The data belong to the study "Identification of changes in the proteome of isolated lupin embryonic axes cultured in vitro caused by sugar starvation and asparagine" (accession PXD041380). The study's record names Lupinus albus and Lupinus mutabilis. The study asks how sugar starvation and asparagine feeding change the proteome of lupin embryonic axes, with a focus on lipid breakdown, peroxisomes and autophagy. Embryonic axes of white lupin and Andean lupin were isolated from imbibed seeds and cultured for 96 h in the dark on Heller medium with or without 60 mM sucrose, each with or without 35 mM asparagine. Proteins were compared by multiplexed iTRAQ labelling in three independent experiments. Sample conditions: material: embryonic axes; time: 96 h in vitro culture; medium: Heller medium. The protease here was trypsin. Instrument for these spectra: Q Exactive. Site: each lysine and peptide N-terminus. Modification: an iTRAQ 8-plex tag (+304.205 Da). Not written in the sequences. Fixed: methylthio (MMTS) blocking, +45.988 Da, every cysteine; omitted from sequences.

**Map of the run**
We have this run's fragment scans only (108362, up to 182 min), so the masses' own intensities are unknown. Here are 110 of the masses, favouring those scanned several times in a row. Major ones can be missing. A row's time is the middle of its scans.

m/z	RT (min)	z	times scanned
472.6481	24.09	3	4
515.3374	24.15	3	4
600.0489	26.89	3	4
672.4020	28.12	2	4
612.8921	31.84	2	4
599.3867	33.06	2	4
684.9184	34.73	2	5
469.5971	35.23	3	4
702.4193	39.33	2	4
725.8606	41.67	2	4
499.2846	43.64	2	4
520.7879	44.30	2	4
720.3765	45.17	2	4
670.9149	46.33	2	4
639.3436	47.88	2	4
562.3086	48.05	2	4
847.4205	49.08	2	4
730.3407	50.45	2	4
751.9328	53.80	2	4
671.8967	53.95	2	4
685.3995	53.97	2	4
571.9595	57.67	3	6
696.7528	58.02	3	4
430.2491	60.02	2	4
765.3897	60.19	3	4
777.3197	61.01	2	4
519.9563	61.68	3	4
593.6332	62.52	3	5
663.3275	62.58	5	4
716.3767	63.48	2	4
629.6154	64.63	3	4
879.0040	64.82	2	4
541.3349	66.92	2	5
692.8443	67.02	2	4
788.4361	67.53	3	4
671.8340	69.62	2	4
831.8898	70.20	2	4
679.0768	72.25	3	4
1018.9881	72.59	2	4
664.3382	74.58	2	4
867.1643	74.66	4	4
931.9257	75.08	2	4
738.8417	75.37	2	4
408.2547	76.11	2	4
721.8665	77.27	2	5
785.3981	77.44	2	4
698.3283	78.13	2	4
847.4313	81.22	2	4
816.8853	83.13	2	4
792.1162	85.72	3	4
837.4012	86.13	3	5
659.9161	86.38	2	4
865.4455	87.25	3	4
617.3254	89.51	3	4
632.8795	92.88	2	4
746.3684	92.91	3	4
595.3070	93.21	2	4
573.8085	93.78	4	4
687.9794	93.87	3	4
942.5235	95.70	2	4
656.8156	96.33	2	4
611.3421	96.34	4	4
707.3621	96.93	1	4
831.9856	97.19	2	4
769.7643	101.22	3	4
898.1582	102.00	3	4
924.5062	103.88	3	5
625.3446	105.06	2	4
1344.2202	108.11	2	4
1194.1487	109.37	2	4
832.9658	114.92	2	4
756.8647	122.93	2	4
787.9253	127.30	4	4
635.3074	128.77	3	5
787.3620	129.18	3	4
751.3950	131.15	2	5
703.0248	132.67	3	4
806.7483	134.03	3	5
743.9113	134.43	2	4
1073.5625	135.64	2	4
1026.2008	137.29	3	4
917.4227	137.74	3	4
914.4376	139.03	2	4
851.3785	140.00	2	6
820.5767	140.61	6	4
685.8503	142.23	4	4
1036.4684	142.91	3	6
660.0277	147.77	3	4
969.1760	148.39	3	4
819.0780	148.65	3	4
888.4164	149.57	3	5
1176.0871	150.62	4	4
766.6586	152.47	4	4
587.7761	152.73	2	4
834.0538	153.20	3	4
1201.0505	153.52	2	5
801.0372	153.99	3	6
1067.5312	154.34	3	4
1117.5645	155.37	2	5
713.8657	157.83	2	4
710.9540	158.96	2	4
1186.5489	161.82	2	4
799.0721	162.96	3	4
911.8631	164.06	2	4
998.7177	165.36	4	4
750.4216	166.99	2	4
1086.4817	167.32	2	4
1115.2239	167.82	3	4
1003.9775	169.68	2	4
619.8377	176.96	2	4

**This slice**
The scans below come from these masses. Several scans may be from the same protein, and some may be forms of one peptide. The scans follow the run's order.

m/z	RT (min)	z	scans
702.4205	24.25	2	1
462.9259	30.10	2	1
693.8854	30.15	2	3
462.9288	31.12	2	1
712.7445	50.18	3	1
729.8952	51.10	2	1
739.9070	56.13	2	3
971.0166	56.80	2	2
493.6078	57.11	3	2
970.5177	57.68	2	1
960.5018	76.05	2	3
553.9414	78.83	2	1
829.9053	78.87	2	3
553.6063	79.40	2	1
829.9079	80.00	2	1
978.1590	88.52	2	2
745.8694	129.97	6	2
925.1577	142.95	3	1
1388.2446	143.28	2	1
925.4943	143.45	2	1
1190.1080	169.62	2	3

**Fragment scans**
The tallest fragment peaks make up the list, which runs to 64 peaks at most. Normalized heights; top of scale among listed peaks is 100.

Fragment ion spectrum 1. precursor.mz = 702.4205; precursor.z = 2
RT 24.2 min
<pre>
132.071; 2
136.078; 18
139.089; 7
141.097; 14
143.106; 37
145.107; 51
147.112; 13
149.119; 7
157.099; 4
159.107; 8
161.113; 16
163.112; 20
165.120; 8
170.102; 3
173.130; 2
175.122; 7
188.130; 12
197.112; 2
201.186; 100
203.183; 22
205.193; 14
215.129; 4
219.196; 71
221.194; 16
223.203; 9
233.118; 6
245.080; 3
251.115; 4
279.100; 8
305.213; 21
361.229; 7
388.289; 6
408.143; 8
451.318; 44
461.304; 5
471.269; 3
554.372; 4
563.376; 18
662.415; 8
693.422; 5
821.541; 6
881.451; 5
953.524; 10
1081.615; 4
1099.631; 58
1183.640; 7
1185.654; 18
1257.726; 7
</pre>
Candidates: no reliable match

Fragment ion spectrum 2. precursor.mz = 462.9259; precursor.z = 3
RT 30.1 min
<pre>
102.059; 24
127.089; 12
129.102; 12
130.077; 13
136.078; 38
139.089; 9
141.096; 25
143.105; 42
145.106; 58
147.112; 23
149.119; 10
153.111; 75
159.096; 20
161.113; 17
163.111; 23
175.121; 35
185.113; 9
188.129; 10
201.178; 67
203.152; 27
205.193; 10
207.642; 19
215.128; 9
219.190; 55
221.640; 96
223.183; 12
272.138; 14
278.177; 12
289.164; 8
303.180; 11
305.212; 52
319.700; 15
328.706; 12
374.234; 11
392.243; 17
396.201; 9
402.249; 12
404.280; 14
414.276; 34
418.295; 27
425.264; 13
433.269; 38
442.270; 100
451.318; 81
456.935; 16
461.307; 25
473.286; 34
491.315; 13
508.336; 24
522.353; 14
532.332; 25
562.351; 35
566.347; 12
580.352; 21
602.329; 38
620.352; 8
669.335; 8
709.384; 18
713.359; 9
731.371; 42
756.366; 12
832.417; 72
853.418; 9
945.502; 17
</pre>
Candidates: {"HLTEEALNR": 0.99}
From: protein-serine/threonine phosphatase (Lalb_Chr03g0030721, A0A6A5PGL1, Lupinus albus)
Peak annotations: {"175.121": "y1", "289.164": "y2", "402.249": "y3", "473.286": "y4", "602.329": "y5", "731.371": "y6", "832.417": "y7", "945.502": "y8", "442.270": "b1", "221.640": "b1++", "278.177": "b2++", "328.706": "b3++", "272.138": "y2-NH3", "713.359": "y6-H2O", "319.700": "b3-H2O++", "414.276": "a1", "305.212": "intact tag"}

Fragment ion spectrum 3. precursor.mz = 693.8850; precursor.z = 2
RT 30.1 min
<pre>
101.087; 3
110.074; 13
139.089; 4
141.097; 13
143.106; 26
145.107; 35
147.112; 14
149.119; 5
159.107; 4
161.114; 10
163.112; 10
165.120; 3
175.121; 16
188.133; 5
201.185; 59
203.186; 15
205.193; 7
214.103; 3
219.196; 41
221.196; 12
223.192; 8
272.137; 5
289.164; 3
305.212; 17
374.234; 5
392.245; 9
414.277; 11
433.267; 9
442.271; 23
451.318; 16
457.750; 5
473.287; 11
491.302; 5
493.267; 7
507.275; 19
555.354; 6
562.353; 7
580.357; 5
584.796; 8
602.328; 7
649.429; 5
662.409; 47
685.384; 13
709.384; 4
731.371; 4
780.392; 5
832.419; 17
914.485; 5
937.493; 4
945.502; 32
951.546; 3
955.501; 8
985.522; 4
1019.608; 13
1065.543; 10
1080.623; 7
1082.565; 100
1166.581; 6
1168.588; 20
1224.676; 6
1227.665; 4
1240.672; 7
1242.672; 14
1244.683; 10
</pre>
Same neutral mass as scan 2, in a different charge state and at about the same time. The peaks in common include scan 2's b1, y1, y2, y4, y5, y6, y7 and y8.
Candidates: {"HLTEEALNR": 0.99}
From: protein-serine/threonine phosphatase (Lalb_Chr03g0030721, A0A6A5PGL1, Lupinus albus)
Peak annotations: {"175.121": "y1", "289.164": "y2", "473.287": "y4", "602.328": "y5", "731.371": "y6", "832.419": "y7", "945.502": "y8", "442.271": "b1", "555.354": "b2", "914.485": "b5", "457.750": "b5++", "985.522": "b6", "493.267": "b6++", "272.137": "y2-NH3", "414.277": "a1", "685.384": "p-NH3++", "110.074": "immonium H", "305.212": "intact tag"}

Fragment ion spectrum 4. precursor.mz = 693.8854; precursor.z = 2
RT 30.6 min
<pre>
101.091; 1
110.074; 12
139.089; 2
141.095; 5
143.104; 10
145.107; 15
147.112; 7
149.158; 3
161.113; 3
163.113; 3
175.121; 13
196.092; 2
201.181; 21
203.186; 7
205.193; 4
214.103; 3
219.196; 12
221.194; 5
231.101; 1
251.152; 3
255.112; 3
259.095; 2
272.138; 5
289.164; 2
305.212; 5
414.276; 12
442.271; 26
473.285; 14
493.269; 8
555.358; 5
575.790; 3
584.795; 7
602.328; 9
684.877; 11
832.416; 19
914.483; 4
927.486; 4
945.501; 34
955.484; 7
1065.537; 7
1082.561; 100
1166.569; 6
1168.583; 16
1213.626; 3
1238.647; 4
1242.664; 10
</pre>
Same neutral mass as scan 2, at another charge. Shared peaks include scan 2's b1, y1, y2, y4, y5, y7 and y8.
Candidates: {"HLTEEALNR": 0.99}
From: protein-serine/threonine phosphatase (Lalb_Chr03g0030721, A0A6A5PGL1, Lupinus albus)
Peak annotations: {"175.121": "y1", "289.164": "y2", "473.285": "y4", "602.328": "y5", "832.416": "y7", "945.501": "y8", "442.271": "b1", "555.358": "b2", "914.483": "b5", "493.269": "b6++", "272.138": "y2-NH3", "927.486": "y8-H2O", "414.276": "a1", "684.877": "p-H2O++", "110.074": "immonium H", "305.212": "intact tag"}

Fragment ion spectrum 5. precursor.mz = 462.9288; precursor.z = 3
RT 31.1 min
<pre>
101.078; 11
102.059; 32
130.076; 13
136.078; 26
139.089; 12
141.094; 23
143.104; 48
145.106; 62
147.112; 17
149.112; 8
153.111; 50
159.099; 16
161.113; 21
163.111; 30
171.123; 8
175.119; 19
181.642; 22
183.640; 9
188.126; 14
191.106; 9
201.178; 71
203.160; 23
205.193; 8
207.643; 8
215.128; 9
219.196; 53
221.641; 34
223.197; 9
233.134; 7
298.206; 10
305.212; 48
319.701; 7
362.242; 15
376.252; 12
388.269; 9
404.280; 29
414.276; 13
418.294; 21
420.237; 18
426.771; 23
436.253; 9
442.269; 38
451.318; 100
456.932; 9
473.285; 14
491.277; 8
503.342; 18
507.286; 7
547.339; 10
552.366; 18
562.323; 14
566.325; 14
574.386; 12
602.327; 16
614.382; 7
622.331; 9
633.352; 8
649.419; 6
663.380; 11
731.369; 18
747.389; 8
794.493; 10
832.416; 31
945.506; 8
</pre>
The same neutral mass as scan 4, at another charge and at about the same time. The peaks in common include that scan's b1, y1, y4, y5, y7 and y8.
Candidates: {"HLTEEALNR": 0.99}
From: protein-serine/threonine phosphatase (Lalb_Chr03g0030721, A0A6A5PGL1, Lupinus albus)
Peak annotations: {"175.119": "y1", "473.285": "y4", "602.327": "y5", "731.369": "y6", "832.416": "y7", "945.506": "y8", "442.269": "b1", "221.641": "b1++", "319.701": "b3-H2O++", "414.276": "a1", "305.212": "intact tag"}

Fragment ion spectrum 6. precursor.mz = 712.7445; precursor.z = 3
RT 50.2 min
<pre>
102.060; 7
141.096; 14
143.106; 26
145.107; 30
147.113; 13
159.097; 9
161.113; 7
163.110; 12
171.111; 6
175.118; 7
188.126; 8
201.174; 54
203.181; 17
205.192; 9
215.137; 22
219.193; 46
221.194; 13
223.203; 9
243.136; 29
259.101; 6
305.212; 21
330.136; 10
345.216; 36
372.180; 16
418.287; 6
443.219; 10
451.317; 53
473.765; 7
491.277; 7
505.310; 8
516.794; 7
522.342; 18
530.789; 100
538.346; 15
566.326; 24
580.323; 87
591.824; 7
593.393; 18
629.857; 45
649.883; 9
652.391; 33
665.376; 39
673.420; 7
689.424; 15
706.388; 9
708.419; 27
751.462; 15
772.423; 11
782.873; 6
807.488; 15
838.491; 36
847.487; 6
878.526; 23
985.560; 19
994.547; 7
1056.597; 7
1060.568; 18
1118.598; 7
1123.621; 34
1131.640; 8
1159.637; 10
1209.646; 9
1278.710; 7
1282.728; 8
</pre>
Candidates: {"RIN(+0.98)GEANVVAVN(+0.98)AAK": 0.98}
From: Putative NAD(P)-binding domain-containing protein (Lalb_Chr16g0381081, A0A6A4NTF2, Lupinus albus)
Peak annotations: {"451.317": "y1", "593.393": "y3", "708.419": "y4", "807.488": "y5", "878.526": "y6", "689.424": "b3", "345.216": "b3++", "473.765": "b6++", "1060.568": "b7", "530.789": "b7++", "1159.637": "b8", "580.323": "b8++", "629.857": "b9++", "665.376": "b10++", "772.423": "b12++", "1131.640": "a8", "171.111": "int. VA", "305.212": "intact tag"}

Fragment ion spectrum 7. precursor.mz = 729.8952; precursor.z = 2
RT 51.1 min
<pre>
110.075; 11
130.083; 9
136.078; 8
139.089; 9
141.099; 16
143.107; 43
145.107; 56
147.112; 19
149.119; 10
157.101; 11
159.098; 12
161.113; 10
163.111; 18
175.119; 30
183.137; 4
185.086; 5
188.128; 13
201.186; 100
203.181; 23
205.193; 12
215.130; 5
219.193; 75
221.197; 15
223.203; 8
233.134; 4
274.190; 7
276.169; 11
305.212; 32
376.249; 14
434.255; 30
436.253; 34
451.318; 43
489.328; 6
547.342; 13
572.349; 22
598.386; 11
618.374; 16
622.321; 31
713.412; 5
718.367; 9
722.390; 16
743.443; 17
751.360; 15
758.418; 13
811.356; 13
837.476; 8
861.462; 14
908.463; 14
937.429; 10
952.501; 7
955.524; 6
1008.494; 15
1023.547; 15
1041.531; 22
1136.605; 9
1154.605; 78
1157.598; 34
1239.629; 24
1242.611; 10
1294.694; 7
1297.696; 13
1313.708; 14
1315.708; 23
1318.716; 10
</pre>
Candidates: {"MADEWAK": 0.90}
From: NEDD8-activating enzyme E1 regulatory subunit (Lalb_Chr19g0135881, A0A6A4NV93, Lupinus albus)
Peak annotations: {"451.318": "y1", "837.476": "y4", "952.501": "y5", "1023.547": "y6", "436.253": "b1", "622.321": "b3", "751.360": "b4", "937.429": "b5", "1008.494": "b6", "305.212": "intact tag"}

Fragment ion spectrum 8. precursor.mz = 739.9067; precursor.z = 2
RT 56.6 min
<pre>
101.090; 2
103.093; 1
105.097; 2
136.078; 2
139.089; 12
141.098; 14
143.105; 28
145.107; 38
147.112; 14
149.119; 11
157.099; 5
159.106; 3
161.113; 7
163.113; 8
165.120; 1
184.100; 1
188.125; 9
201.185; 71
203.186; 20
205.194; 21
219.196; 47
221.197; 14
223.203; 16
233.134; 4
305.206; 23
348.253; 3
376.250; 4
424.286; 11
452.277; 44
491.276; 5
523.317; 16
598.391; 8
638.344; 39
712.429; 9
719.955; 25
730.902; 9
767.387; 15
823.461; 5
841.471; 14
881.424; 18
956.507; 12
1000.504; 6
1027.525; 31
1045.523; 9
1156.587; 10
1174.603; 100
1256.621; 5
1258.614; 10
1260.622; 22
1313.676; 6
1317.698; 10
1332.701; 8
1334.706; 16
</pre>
Candidates: {"FADENFK": 0.99}
From: peptidylprolyl isomerase (Lalb_Chr01g0019971, A0A6A4R7E9, Lupinus albus)
Peak annotations: {"598.391": "y2", "712.429": "y3", "841.471": "y4", "956.507": "y5", "1027.525": "y6", "452.277": "b1", "523.317": "b2", "638.344": "b3", "767.387": "b4", "881.424": "b5", "823.461": "y4-H2O", "424.286": "a1", "730.902": "p-H2O++"}

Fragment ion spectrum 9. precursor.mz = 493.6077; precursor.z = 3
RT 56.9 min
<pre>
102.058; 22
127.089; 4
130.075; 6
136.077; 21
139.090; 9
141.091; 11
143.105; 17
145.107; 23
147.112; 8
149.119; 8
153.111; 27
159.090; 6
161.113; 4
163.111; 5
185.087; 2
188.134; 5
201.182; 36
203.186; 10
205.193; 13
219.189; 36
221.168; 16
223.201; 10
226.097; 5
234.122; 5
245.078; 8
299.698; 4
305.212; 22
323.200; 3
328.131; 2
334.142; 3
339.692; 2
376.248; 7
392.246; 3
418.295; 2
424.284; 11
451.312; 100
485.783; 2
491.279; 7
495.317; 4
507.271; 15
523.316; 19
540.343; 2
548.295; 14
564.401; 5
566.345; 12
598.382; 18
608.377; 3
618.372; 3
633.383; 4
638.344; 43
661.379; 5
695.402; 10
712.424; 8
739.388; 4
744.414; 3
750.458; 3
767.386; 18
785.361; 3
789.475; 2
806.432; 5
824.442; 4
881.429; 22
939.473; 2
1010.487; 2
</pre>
The same neutral mass as scan 8, in a different charge state and at about the same time. Shared peaks include scan 8's b2, b3, b4, b5, y2 and y3.
Candidates: {"FADENFK": 0.90}
From: peptidylprolyl isomerase (Lalb_Chr01g0019971, A0A6A4R7E9, Lupinus albus)
Peak annotations: {"451.312": "y1", "598.382": "y2", "299.698": "y2++", "712.424": "y3", "523.316": "b2", "638.344": "b3", "767.386": "b4", "881.429": "b5", "695.402": "y3-NH3", "824.442": "y4-NH3", "939.473": "y5-NH3", "1010.487": "b6-H2O", "424.284": "a1", "495.317": "a2", "739.388": "a4", "305.212": "intact tag"}

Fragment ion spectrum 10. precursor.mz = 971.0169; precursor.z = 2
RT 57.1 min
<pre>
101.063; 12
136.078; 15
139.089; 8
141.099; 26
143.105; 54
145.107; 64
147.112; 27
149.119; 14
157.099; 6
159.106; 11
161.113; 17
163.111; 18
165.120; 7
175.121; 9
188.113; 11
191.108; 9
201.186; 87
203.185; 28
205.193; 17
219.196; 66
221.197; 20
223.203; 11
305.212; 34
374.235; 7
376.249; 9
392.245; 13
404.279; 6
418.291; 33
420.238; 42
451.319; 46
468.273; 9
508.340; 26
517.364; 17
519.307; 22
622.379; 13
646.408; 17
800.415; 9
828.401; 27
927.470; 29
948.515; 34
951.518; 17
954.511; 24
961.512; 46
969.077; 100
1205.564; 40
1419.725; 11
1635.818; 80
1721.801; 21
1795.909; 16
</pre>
Candidates: {"SEGSYVYDINGK isolated at M+1": 0.99}
From: Uncharacterized protein (LLUT_LOCUS35295, A0AAV1YJX2, Lupinus luteus)
Peak annotations: {"451.319": "y1", "508.340": "y2", "622.379": "y3", "1419.725": "y10", "392.245": "b1", "828.401": "b5", "927.470": "b6", "1205.564": "b8", "961.512": "p-H2O++", "136.078": "immonium Y", "305.212": "intact tag"}

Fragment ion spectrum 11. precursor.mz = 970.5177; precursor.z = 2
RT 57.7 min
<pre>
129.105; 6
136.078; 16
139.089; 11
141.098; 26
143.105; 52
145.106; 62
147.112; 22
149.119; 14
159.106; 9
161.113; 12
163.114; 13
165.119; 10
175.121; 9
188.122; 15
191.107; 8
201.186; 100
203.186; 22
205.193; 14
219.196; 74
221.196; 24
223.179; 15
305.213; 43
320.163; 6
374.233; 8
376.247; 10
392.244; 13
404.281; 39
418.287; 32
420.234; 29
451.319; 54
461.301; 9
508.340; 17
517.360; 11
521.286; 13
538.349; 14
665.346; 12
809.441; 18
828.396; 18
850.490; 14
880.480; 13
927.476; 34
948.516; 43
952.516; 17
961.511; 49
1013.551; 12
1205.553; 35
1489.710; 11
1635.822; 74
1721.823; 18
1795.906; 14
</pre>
Candidates: {"SEGSYVYDINGK": 0.99}
From: Uncharacterized protein (LLUT_LOCUS35295, A0AAV1YJX2, Lupinus luteus)
Peak annotations: {"451.319": "y1", "508.340": "y2", "850.490": "y5", "1013.551": "y6", "392.244": "b1", "521.286": "b2", "665.346": "b4", "828.396": "b5", "927.476": "b6", "1205.553": "b8", "1489.710": "b11", "961.511": "p-H2O++", "136.078": "immonium Y", "305.213": "intact tag"}

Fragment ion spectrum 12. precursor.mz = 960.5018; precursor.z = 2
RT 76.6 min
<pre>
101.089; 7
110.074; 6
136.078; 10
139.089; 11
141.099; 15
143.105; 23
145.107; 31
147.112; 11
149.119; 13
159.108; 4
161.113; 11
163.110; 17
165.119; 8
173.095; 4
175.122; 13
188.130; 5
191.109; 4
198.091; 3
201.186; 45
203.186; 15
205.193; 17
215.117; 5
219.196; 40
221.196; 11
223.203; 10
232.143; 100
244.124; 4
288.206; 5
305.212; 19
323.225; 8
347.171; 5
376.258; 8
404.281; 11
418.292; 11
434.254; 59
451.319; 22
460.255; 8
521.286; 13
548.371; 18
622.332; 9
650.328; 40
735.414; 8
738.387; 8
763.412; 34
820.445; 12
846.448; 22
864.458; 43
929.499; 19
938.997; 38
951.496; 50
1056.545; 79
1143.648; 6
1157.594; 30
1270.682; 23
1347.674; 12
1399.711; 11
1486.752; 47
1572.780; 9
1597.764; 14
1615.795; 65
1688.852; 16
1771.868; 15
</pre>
Candidates: {"ESELTPSNANILDGR": 0.99}
From: Putative peptidylprolyl isomerase (Lalb_Chr21g0319421, A0A6A4NEG3, Lupinus albus)
Peak annotations: {"175.122": "y1", "232.143": "y2", "347.171": "y3", "460.255": "y4", "1056.545": "y10", "1157.594": "y11", "1270.682": "y12", "1399.711": "y13", "1486.752": "y14", "434.254": "b1", "521.286": "b2", "650.328": "b3", "763.412": "b4", "864.458": "b5", "1347.674": "b10", "1688.852": "b13", "215.117": "y2-NH3", "846.448": "b5-H2O", "622.332": "a3", "951.496": "p-H2O++", "305.212": "intact tag"}

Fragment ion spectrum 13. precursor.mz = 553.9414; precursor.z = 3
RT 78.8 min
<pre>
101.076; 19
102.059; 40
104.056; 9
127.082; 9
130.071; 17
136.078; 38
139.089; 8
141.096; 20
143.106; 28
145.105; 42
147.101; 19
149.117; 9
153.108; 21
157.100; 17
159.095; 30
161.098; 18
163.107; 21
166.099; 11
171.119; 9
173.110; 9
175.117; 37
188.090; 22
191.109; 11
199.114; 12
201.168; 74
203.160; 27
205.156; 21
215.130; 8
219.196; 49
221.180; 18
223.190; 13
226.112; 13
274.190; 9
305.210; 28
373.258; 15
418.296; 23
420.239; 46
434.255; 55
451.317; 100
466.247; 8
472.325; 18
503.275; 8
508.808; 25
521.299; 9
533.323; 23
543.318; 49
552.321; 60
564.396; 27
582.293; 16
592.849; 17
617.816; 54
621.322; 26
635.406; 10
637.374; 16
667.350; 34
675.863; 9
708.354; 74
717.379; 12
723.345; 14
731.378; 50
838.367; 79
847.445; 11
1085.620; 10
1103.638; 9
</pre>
Candidates: {"ESSDDISCVVVR isolated at M+1": 0.99}
From: protein-serine/threonine phosphatase (Lalb_Chr03g0030721, A0A6A5PGL1, Lupinus albus)
Peak annotations: {"175.117": "y1", "274.190": "y2", "373.258": "y3", "472.325": "y4", "621.322": "y5", "708.354": "y6", "434.255": "b1", "723.345": "b4", "838.367": "b5", "503.275": "b2-H2O"}

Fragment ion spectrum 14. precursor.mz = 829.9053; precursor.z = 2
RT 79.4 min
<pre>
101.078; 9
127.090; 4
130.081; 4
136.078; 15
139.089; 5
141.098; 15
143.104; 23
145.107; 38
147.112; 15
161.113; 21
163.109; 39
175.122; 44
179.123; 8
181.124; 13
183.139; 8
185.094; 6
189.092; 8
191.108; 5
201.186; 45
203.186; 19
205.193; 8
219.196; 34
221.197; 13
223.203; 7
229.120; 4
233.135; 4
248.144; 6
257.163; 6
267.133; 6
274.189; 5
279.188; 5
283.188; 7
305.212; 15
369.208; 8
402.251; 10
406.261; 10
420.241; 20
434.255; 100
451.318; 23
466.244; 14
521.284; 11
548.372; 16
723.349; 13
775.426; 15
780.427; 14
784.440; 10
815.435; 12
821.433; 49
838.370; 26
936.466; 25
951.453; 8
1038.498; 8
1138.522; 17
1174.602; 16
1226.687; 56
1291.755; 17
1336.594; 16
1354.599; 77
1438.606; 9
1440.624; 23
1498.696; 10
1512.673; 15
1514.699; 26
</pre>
Candidates: {"ESSDDISCVVVR": 0.99}
From: protein-serine/threonine phosphatase (Lalb_Chr03g0030721, A0A6A5PGL1, Lupinus albus)
Peak annotations: {"175.122": "y1", "274.189": "y2", "821.433": "y7", "936.466": "y8", "1138.522": "y10", "434.255": "b1", "521.284": "b2", "723.349": "b4", "838.370": "b5", "951.453": "b6", "1038.498": "b7", "257.163": "y2-NH3", "406.261": "a1", "305.212": "intact tag"}

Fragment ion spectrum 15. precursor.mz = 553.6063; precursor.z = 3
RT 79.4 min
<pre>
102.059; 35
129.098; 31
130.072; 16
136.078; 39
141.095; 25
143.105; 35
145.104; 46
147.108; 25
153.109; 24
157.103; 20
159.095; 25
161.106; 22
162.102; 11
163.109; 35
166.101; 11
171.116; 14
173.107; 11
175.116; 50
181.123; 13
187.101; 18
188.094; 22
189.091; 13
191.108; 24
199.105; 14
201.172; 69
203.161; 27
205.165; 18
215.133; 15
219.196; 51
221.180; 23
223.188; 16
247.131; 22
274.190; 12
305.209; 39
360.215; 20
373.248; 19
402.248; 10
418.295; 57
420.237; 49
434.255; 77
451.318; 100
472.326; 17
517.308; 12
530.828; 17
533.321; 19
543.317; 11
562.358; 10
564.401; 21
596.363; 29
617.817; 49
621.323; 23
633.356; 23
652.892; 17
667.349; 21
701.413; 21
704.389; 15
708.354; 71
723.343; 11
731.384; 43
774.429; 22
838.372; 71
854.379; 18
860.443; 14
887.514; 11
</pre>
Same neutral mass as scan 14, in a different charge state and at about the same time. The peaks in common include that scan's b1, b4, b5, y1 and y2.
Candidates: {"ESSDDISCVVVR": 0.99}
From: protein-serine/threonine phosphatase (Lalb_Chr03g0030721, A0A6A5PGL1, Lupinus albus)
Peak annotations: {"175.116": "y1", "274.190": "y2", "472.326": "y4", "621.323": "y5", "708.354": "y6", "434.255": "b1", "723.343": "b4", "838.372": "b5"}

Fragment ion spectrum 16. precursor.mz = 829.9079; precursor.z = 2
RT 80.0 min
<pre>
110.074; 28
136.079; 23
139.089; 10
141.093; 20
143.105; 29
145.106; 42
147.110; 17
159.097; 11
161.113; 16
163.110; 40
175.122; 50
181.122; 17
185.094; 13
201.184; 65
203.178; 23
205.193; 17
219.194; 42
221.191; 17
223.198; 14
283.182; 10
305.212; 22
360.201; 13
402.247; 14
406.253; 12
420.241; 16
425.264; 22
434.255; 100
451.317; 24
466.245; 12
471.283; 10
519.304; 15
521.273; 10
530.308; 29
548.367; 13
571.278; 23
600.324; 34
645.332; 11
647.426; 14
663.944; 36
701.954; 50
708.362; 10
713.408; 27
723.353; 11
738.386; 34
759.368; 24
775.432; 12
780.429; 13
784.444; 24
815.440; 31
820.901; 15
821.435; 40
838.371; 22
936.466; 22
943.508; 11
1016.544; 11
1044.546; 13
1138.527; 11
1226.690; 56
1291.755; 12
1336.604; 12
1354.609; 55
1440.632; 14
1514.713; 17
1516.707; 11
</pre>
The same neutral mass as scan 15, at another charge. Recurring here: that scan's b1, b4, b5, y1 and y6.
Candidates: {"ESSDDISCVVVR": 0.99}
From: protein-serine/threonine phosphatase (Lalb_Chr03g0030721, A0A6A5PGL1, Lupinus albus)
Peak annotations: {"175.122": "y1", "708.362": "y6", "821.435": "y7", "936.466": "y8", "1138.527": "y10", "434.255": "b1", "723.353": "b4", "838.371": "b5", "406.253": "a1", "820.901": "p-H2O++", "305.212": "intact tag"}

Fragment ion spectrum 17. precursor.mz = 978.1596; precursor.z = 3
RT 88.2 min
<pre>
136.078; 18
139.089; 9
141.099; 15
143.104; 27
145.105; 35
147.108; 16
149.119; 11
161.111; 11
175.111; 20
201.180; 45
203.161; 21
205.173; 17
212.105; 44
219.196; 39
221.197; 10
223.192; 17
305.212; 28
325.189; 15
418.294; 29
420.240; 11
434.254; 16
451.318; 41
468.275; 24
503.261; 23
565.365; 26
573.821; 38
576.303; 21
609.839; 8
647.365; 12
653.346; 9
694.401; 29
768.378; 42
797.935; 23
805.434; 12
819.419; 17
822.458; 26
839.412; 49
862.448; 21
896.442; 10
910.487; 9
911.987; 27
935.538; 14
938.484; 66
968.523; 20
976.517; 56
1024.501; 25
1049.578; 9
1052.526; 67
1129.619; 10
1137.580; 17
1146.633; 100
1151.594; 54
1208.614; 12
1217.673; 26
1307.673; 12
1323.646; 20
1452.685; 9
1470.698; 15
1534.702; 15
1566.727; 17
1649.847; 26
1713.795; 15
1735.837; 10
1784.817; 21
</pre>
Candidates: {"YGQDATNVGDEGGFAPNIQENK": 0.99}
From: phosphopyruvate hydratase (Lalb_Chr03g0033121, A0A6A5PH90, Lupinus albus)
Peak annotations: {"451.318": "y1", "565.365": "y2", "694.401": "y3", "822.458": "y4", "935.538": "y5", "1049.578": "y6", "1146.633": "y7", "573.821": "y7++", "1217.673": "y8", "468.275": "b1", "653.346": "b3", "768.378": "b4", "839.412": "b5", "805.434": "y4-NH3", "1129.619": "y7-NH3", "136.078": "immonium Y", "305.212": "intact tag"}

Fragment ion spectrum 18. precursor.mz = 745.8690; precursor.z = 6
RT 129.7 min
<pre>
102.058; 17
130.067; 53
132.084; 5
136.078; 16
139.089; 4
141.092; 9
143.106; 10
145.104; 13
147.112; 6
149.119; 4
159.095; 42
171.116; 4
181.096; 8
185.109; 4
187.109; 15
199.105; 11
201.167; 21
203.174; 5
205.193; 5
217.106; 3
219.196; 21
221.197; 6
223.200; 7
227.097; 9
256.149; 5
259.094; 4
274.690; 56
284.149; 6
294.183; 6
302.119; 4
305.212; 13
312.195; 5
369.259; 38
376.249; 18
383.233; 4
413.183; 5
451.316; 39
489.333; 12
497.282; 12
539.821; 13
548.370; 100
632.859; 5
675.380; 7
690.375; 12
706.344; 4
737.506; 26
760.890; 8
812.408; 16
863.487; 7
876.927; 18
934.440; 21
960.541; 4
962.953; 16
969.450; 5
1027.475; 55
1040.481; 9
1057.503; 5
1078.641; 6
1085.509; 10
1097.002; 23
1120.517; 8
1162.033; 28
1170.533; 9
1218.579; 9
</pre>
Candidates: unknown

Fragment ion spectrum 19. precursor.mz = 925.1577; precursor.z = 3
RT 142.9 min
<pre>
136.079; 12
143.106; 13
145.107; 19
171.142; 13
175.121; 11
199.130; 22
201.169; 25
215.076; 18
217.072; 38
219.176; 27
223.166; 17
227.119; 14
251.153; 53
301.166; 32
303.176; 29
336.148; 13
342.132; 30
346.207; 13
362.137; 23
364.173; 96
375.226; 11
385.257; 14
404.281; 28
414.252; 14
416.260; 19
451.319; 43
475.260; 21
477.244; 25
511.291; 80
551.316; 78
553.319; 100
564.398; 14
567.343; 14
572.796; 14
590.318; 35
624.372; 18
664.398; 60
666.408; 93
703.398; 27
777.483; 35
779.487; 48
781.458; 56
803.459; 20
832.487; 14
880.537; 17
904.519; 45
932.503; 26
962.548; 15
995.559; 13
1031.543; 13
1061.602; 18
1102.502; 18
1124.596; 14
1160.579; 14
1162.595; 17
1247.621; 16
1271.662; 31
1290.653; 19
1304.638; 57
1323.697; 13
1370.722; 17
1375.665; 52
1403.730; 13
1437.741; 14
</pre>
Candidates: {"VANDVETEQIVFEDVPEGLPIR": 0.99}
From: Putative SAC domain-containing protein (Lalb_Chr07g0181421, A0A6A4Q8R1, Lupinus albus)
Peak annotations: {"175.121": "y1", "385.257": "y3", "781.458": "y7", "880.537": "y8", "995.559": "y9", "1124.596": "y10", "1271.662": "y11", "1370.722": "y12", "404.281": "b1", "803.459": "b5", "932.503": "b6", "1162.595": "b8", "1290.653": "b9", "1403.730": "b10"}

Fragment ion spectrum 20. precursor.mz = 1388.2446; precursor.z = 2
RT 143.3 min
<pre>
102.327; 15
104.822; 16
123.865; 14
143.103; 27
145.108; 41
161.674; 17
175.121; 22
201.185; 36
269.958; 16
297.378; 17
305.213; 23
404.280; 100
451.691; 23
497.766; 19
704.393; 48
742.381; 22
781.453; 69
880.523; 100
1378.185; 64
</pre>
Candidates: {"VANDVETEQIVFEDVPEGLPIR isolated at M+2": 0.60}
From: Putative SAC domain-containing protein (Lalb_Chr07g0181421, A0A6A4Q8R1, Lupinus albus), if the peptide is right
Peak annotations: {"175.121": "y1", "781.453": "y7", "880.523": "y8", "404.280": "b1", "704.393": "b4", "305.213": "intact tag"}

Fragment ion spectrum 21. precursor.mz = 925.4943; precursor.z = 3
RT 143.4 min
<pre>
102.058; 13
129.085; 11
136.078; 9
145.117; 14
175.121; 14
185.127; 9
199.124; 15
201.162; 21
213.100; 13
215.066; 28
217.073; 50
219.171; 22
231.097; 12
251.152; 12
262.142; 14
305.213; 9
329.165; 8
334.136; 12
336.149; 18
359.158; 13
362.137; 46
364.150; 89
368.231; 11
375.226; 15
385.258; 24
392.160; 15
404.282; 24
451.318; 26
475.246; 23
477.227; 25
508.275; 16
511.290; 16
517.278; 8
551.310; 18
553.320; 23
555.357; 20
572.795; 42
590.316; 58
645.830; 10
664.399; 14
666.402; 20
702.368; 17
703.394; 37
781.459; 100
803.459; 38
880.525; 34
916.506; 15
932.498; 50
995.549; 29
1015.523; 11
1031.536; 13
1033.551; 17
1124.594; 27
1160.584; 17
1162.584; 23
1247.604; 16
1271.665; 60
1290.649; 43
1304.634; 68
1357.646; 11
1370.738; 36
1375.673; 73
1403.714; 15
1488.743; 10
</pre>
Candidates: {"VANDVETEQIVFEDVPEGLPIR isolated at M+1": 0.99}
From: Putative SAC domain-containing protein (Lalb_Chr07g0181421, A0A6A4Q8R1, Lupinus albus)
Peak annotations: {"175.121": "y1", "385.258": "y3", "555.357": "y5", "781.459": "y7", "880.525": "y8", "995.549": "y9", "1124.594": "y10", "1271.665": "y11", "1370.738": "y12", "404.282": "b1", "803.459": "b5", "932.498": "b6", "1033.551": "b7", "1162.584": "b8", "1290.649": "b9", "1403.714": "b10", "368.231": "y3-NH3", "666.402": "y6-H2O", "1015.523": "b7-H2O", "359.158": "int. TEQ", "305.213": "intact tag"}

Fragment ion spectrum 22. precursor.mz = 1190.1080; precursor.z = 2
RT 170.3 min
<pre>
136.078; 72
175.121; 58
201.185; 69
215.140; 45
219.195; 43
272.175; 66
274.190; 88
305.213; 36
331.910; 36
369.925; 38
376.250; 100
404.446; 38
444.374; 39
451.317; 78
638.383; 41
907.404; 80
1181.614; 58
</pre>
Candidates: unassigned

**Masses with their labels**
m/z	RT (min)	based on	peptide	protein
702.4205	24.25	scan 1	no label	-
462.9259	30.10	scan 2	HLTEEALNR	protein-serine/threonine phosphatase (A0A6A5PGL1)
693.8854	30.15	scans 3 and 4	HLTEEALNR	protein-serine/threonine phosphatase (A0A6A5PGL1)
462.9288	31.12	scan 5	HLTEEALNR	protein-serine/threonine phosphatase (A0A6A5PGL1)
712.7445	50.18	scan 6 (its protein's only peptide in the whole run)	RIN(+0.98)GEANVVAVN(+0.98)AAK	Putative NAD(P)-binding domain-containing protein (A0A6A4NTF2) (rests on one peptide)
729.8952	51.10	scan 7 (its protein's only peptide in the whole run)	MADEWAK	NEDD8-activating enzyme E1 regulatory subunit (A0A6A4NV93) (rests on one peptide)
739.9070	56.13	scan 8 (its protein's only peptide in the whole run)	FADENFK	peptidylprolyl isomerase (A0A6A4R7E9) (rests on one peptide)
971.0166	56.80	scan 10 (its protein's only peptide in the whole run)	SEGSYVYDINGK isolated at M+1	Uncharacterized protein (A0AAV1YJX2) (rests on one peptide)
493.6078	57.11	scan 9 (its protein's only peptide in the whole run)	FADENFK	peptidylprolyl isomerase (A0A6A4R7E9) (rests on one peptide)
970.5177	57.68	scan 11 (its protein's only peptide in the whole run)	SEGSYVYDINGK	Uncharacterized protein (A0AAV1YJX2) (rests on one peptide)
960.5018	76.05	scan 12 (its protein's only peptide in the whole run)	ESELTPSNANILDGR	Putative peptidylprolyl isomerase (A0A6A4NEG3) (rests on one peptide)
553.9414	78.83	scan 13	ESSDDISCVVVR isolated at M+1	protein-serine/threonine phosphatase (A0A6A5PGL1)
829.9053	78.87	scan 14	ESSDDISCVVVR	protein-serine/threonine phosphatase (A0A6A5PGL1)
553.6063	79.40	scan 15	ESSDDISCVVVR	protein-serine/threonine phosphatase (A0A6A5PGL1)
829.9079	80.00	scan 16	ESSDDISCVVVR	protein-serine/threonine phosphatase (A0A6A5PGL1)
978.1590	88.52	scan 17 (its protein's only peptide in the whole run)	YGQDATNVGDEGGFAPNIQENK	phosphopyruvate hydratase (A0A6A5PH90) (rests on one peptide)
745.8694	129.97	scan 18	no label	-
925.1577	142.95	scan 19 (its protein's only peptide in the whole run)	VANDVETEQIVFEDVPEGLPIR	Putative SAC domain-containing protein (A0A6A4Q8R1) (rests on one peptide)
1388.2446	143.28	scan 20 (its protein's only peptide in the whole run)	VANDVETEQIVFEDVPEGLPIR isolated at M+2 (uncertain)	Putative SAC domain-containing protein (A0A6A4Q8R1), if the peptide is right (rests on one peptide)
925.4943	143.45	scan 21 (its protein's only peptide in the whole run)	VANDVETEQIVFEDVPEGLPIR isolated at M+1	Putative SAC domain-containing protein (A0A6A4Q8R1) (rests on one peptide)
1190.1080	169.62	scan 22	no label	-

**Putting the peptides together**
- Scans 2, 3, 4, 5, 13, 14, 15 and 16: 2 peptides of protein-serine/threonine phosphatase (Lalb_Chr03g0030721, A0A6A5PGL1, Lupinus albus). These scans cover residues 260-280 of its 282 residues.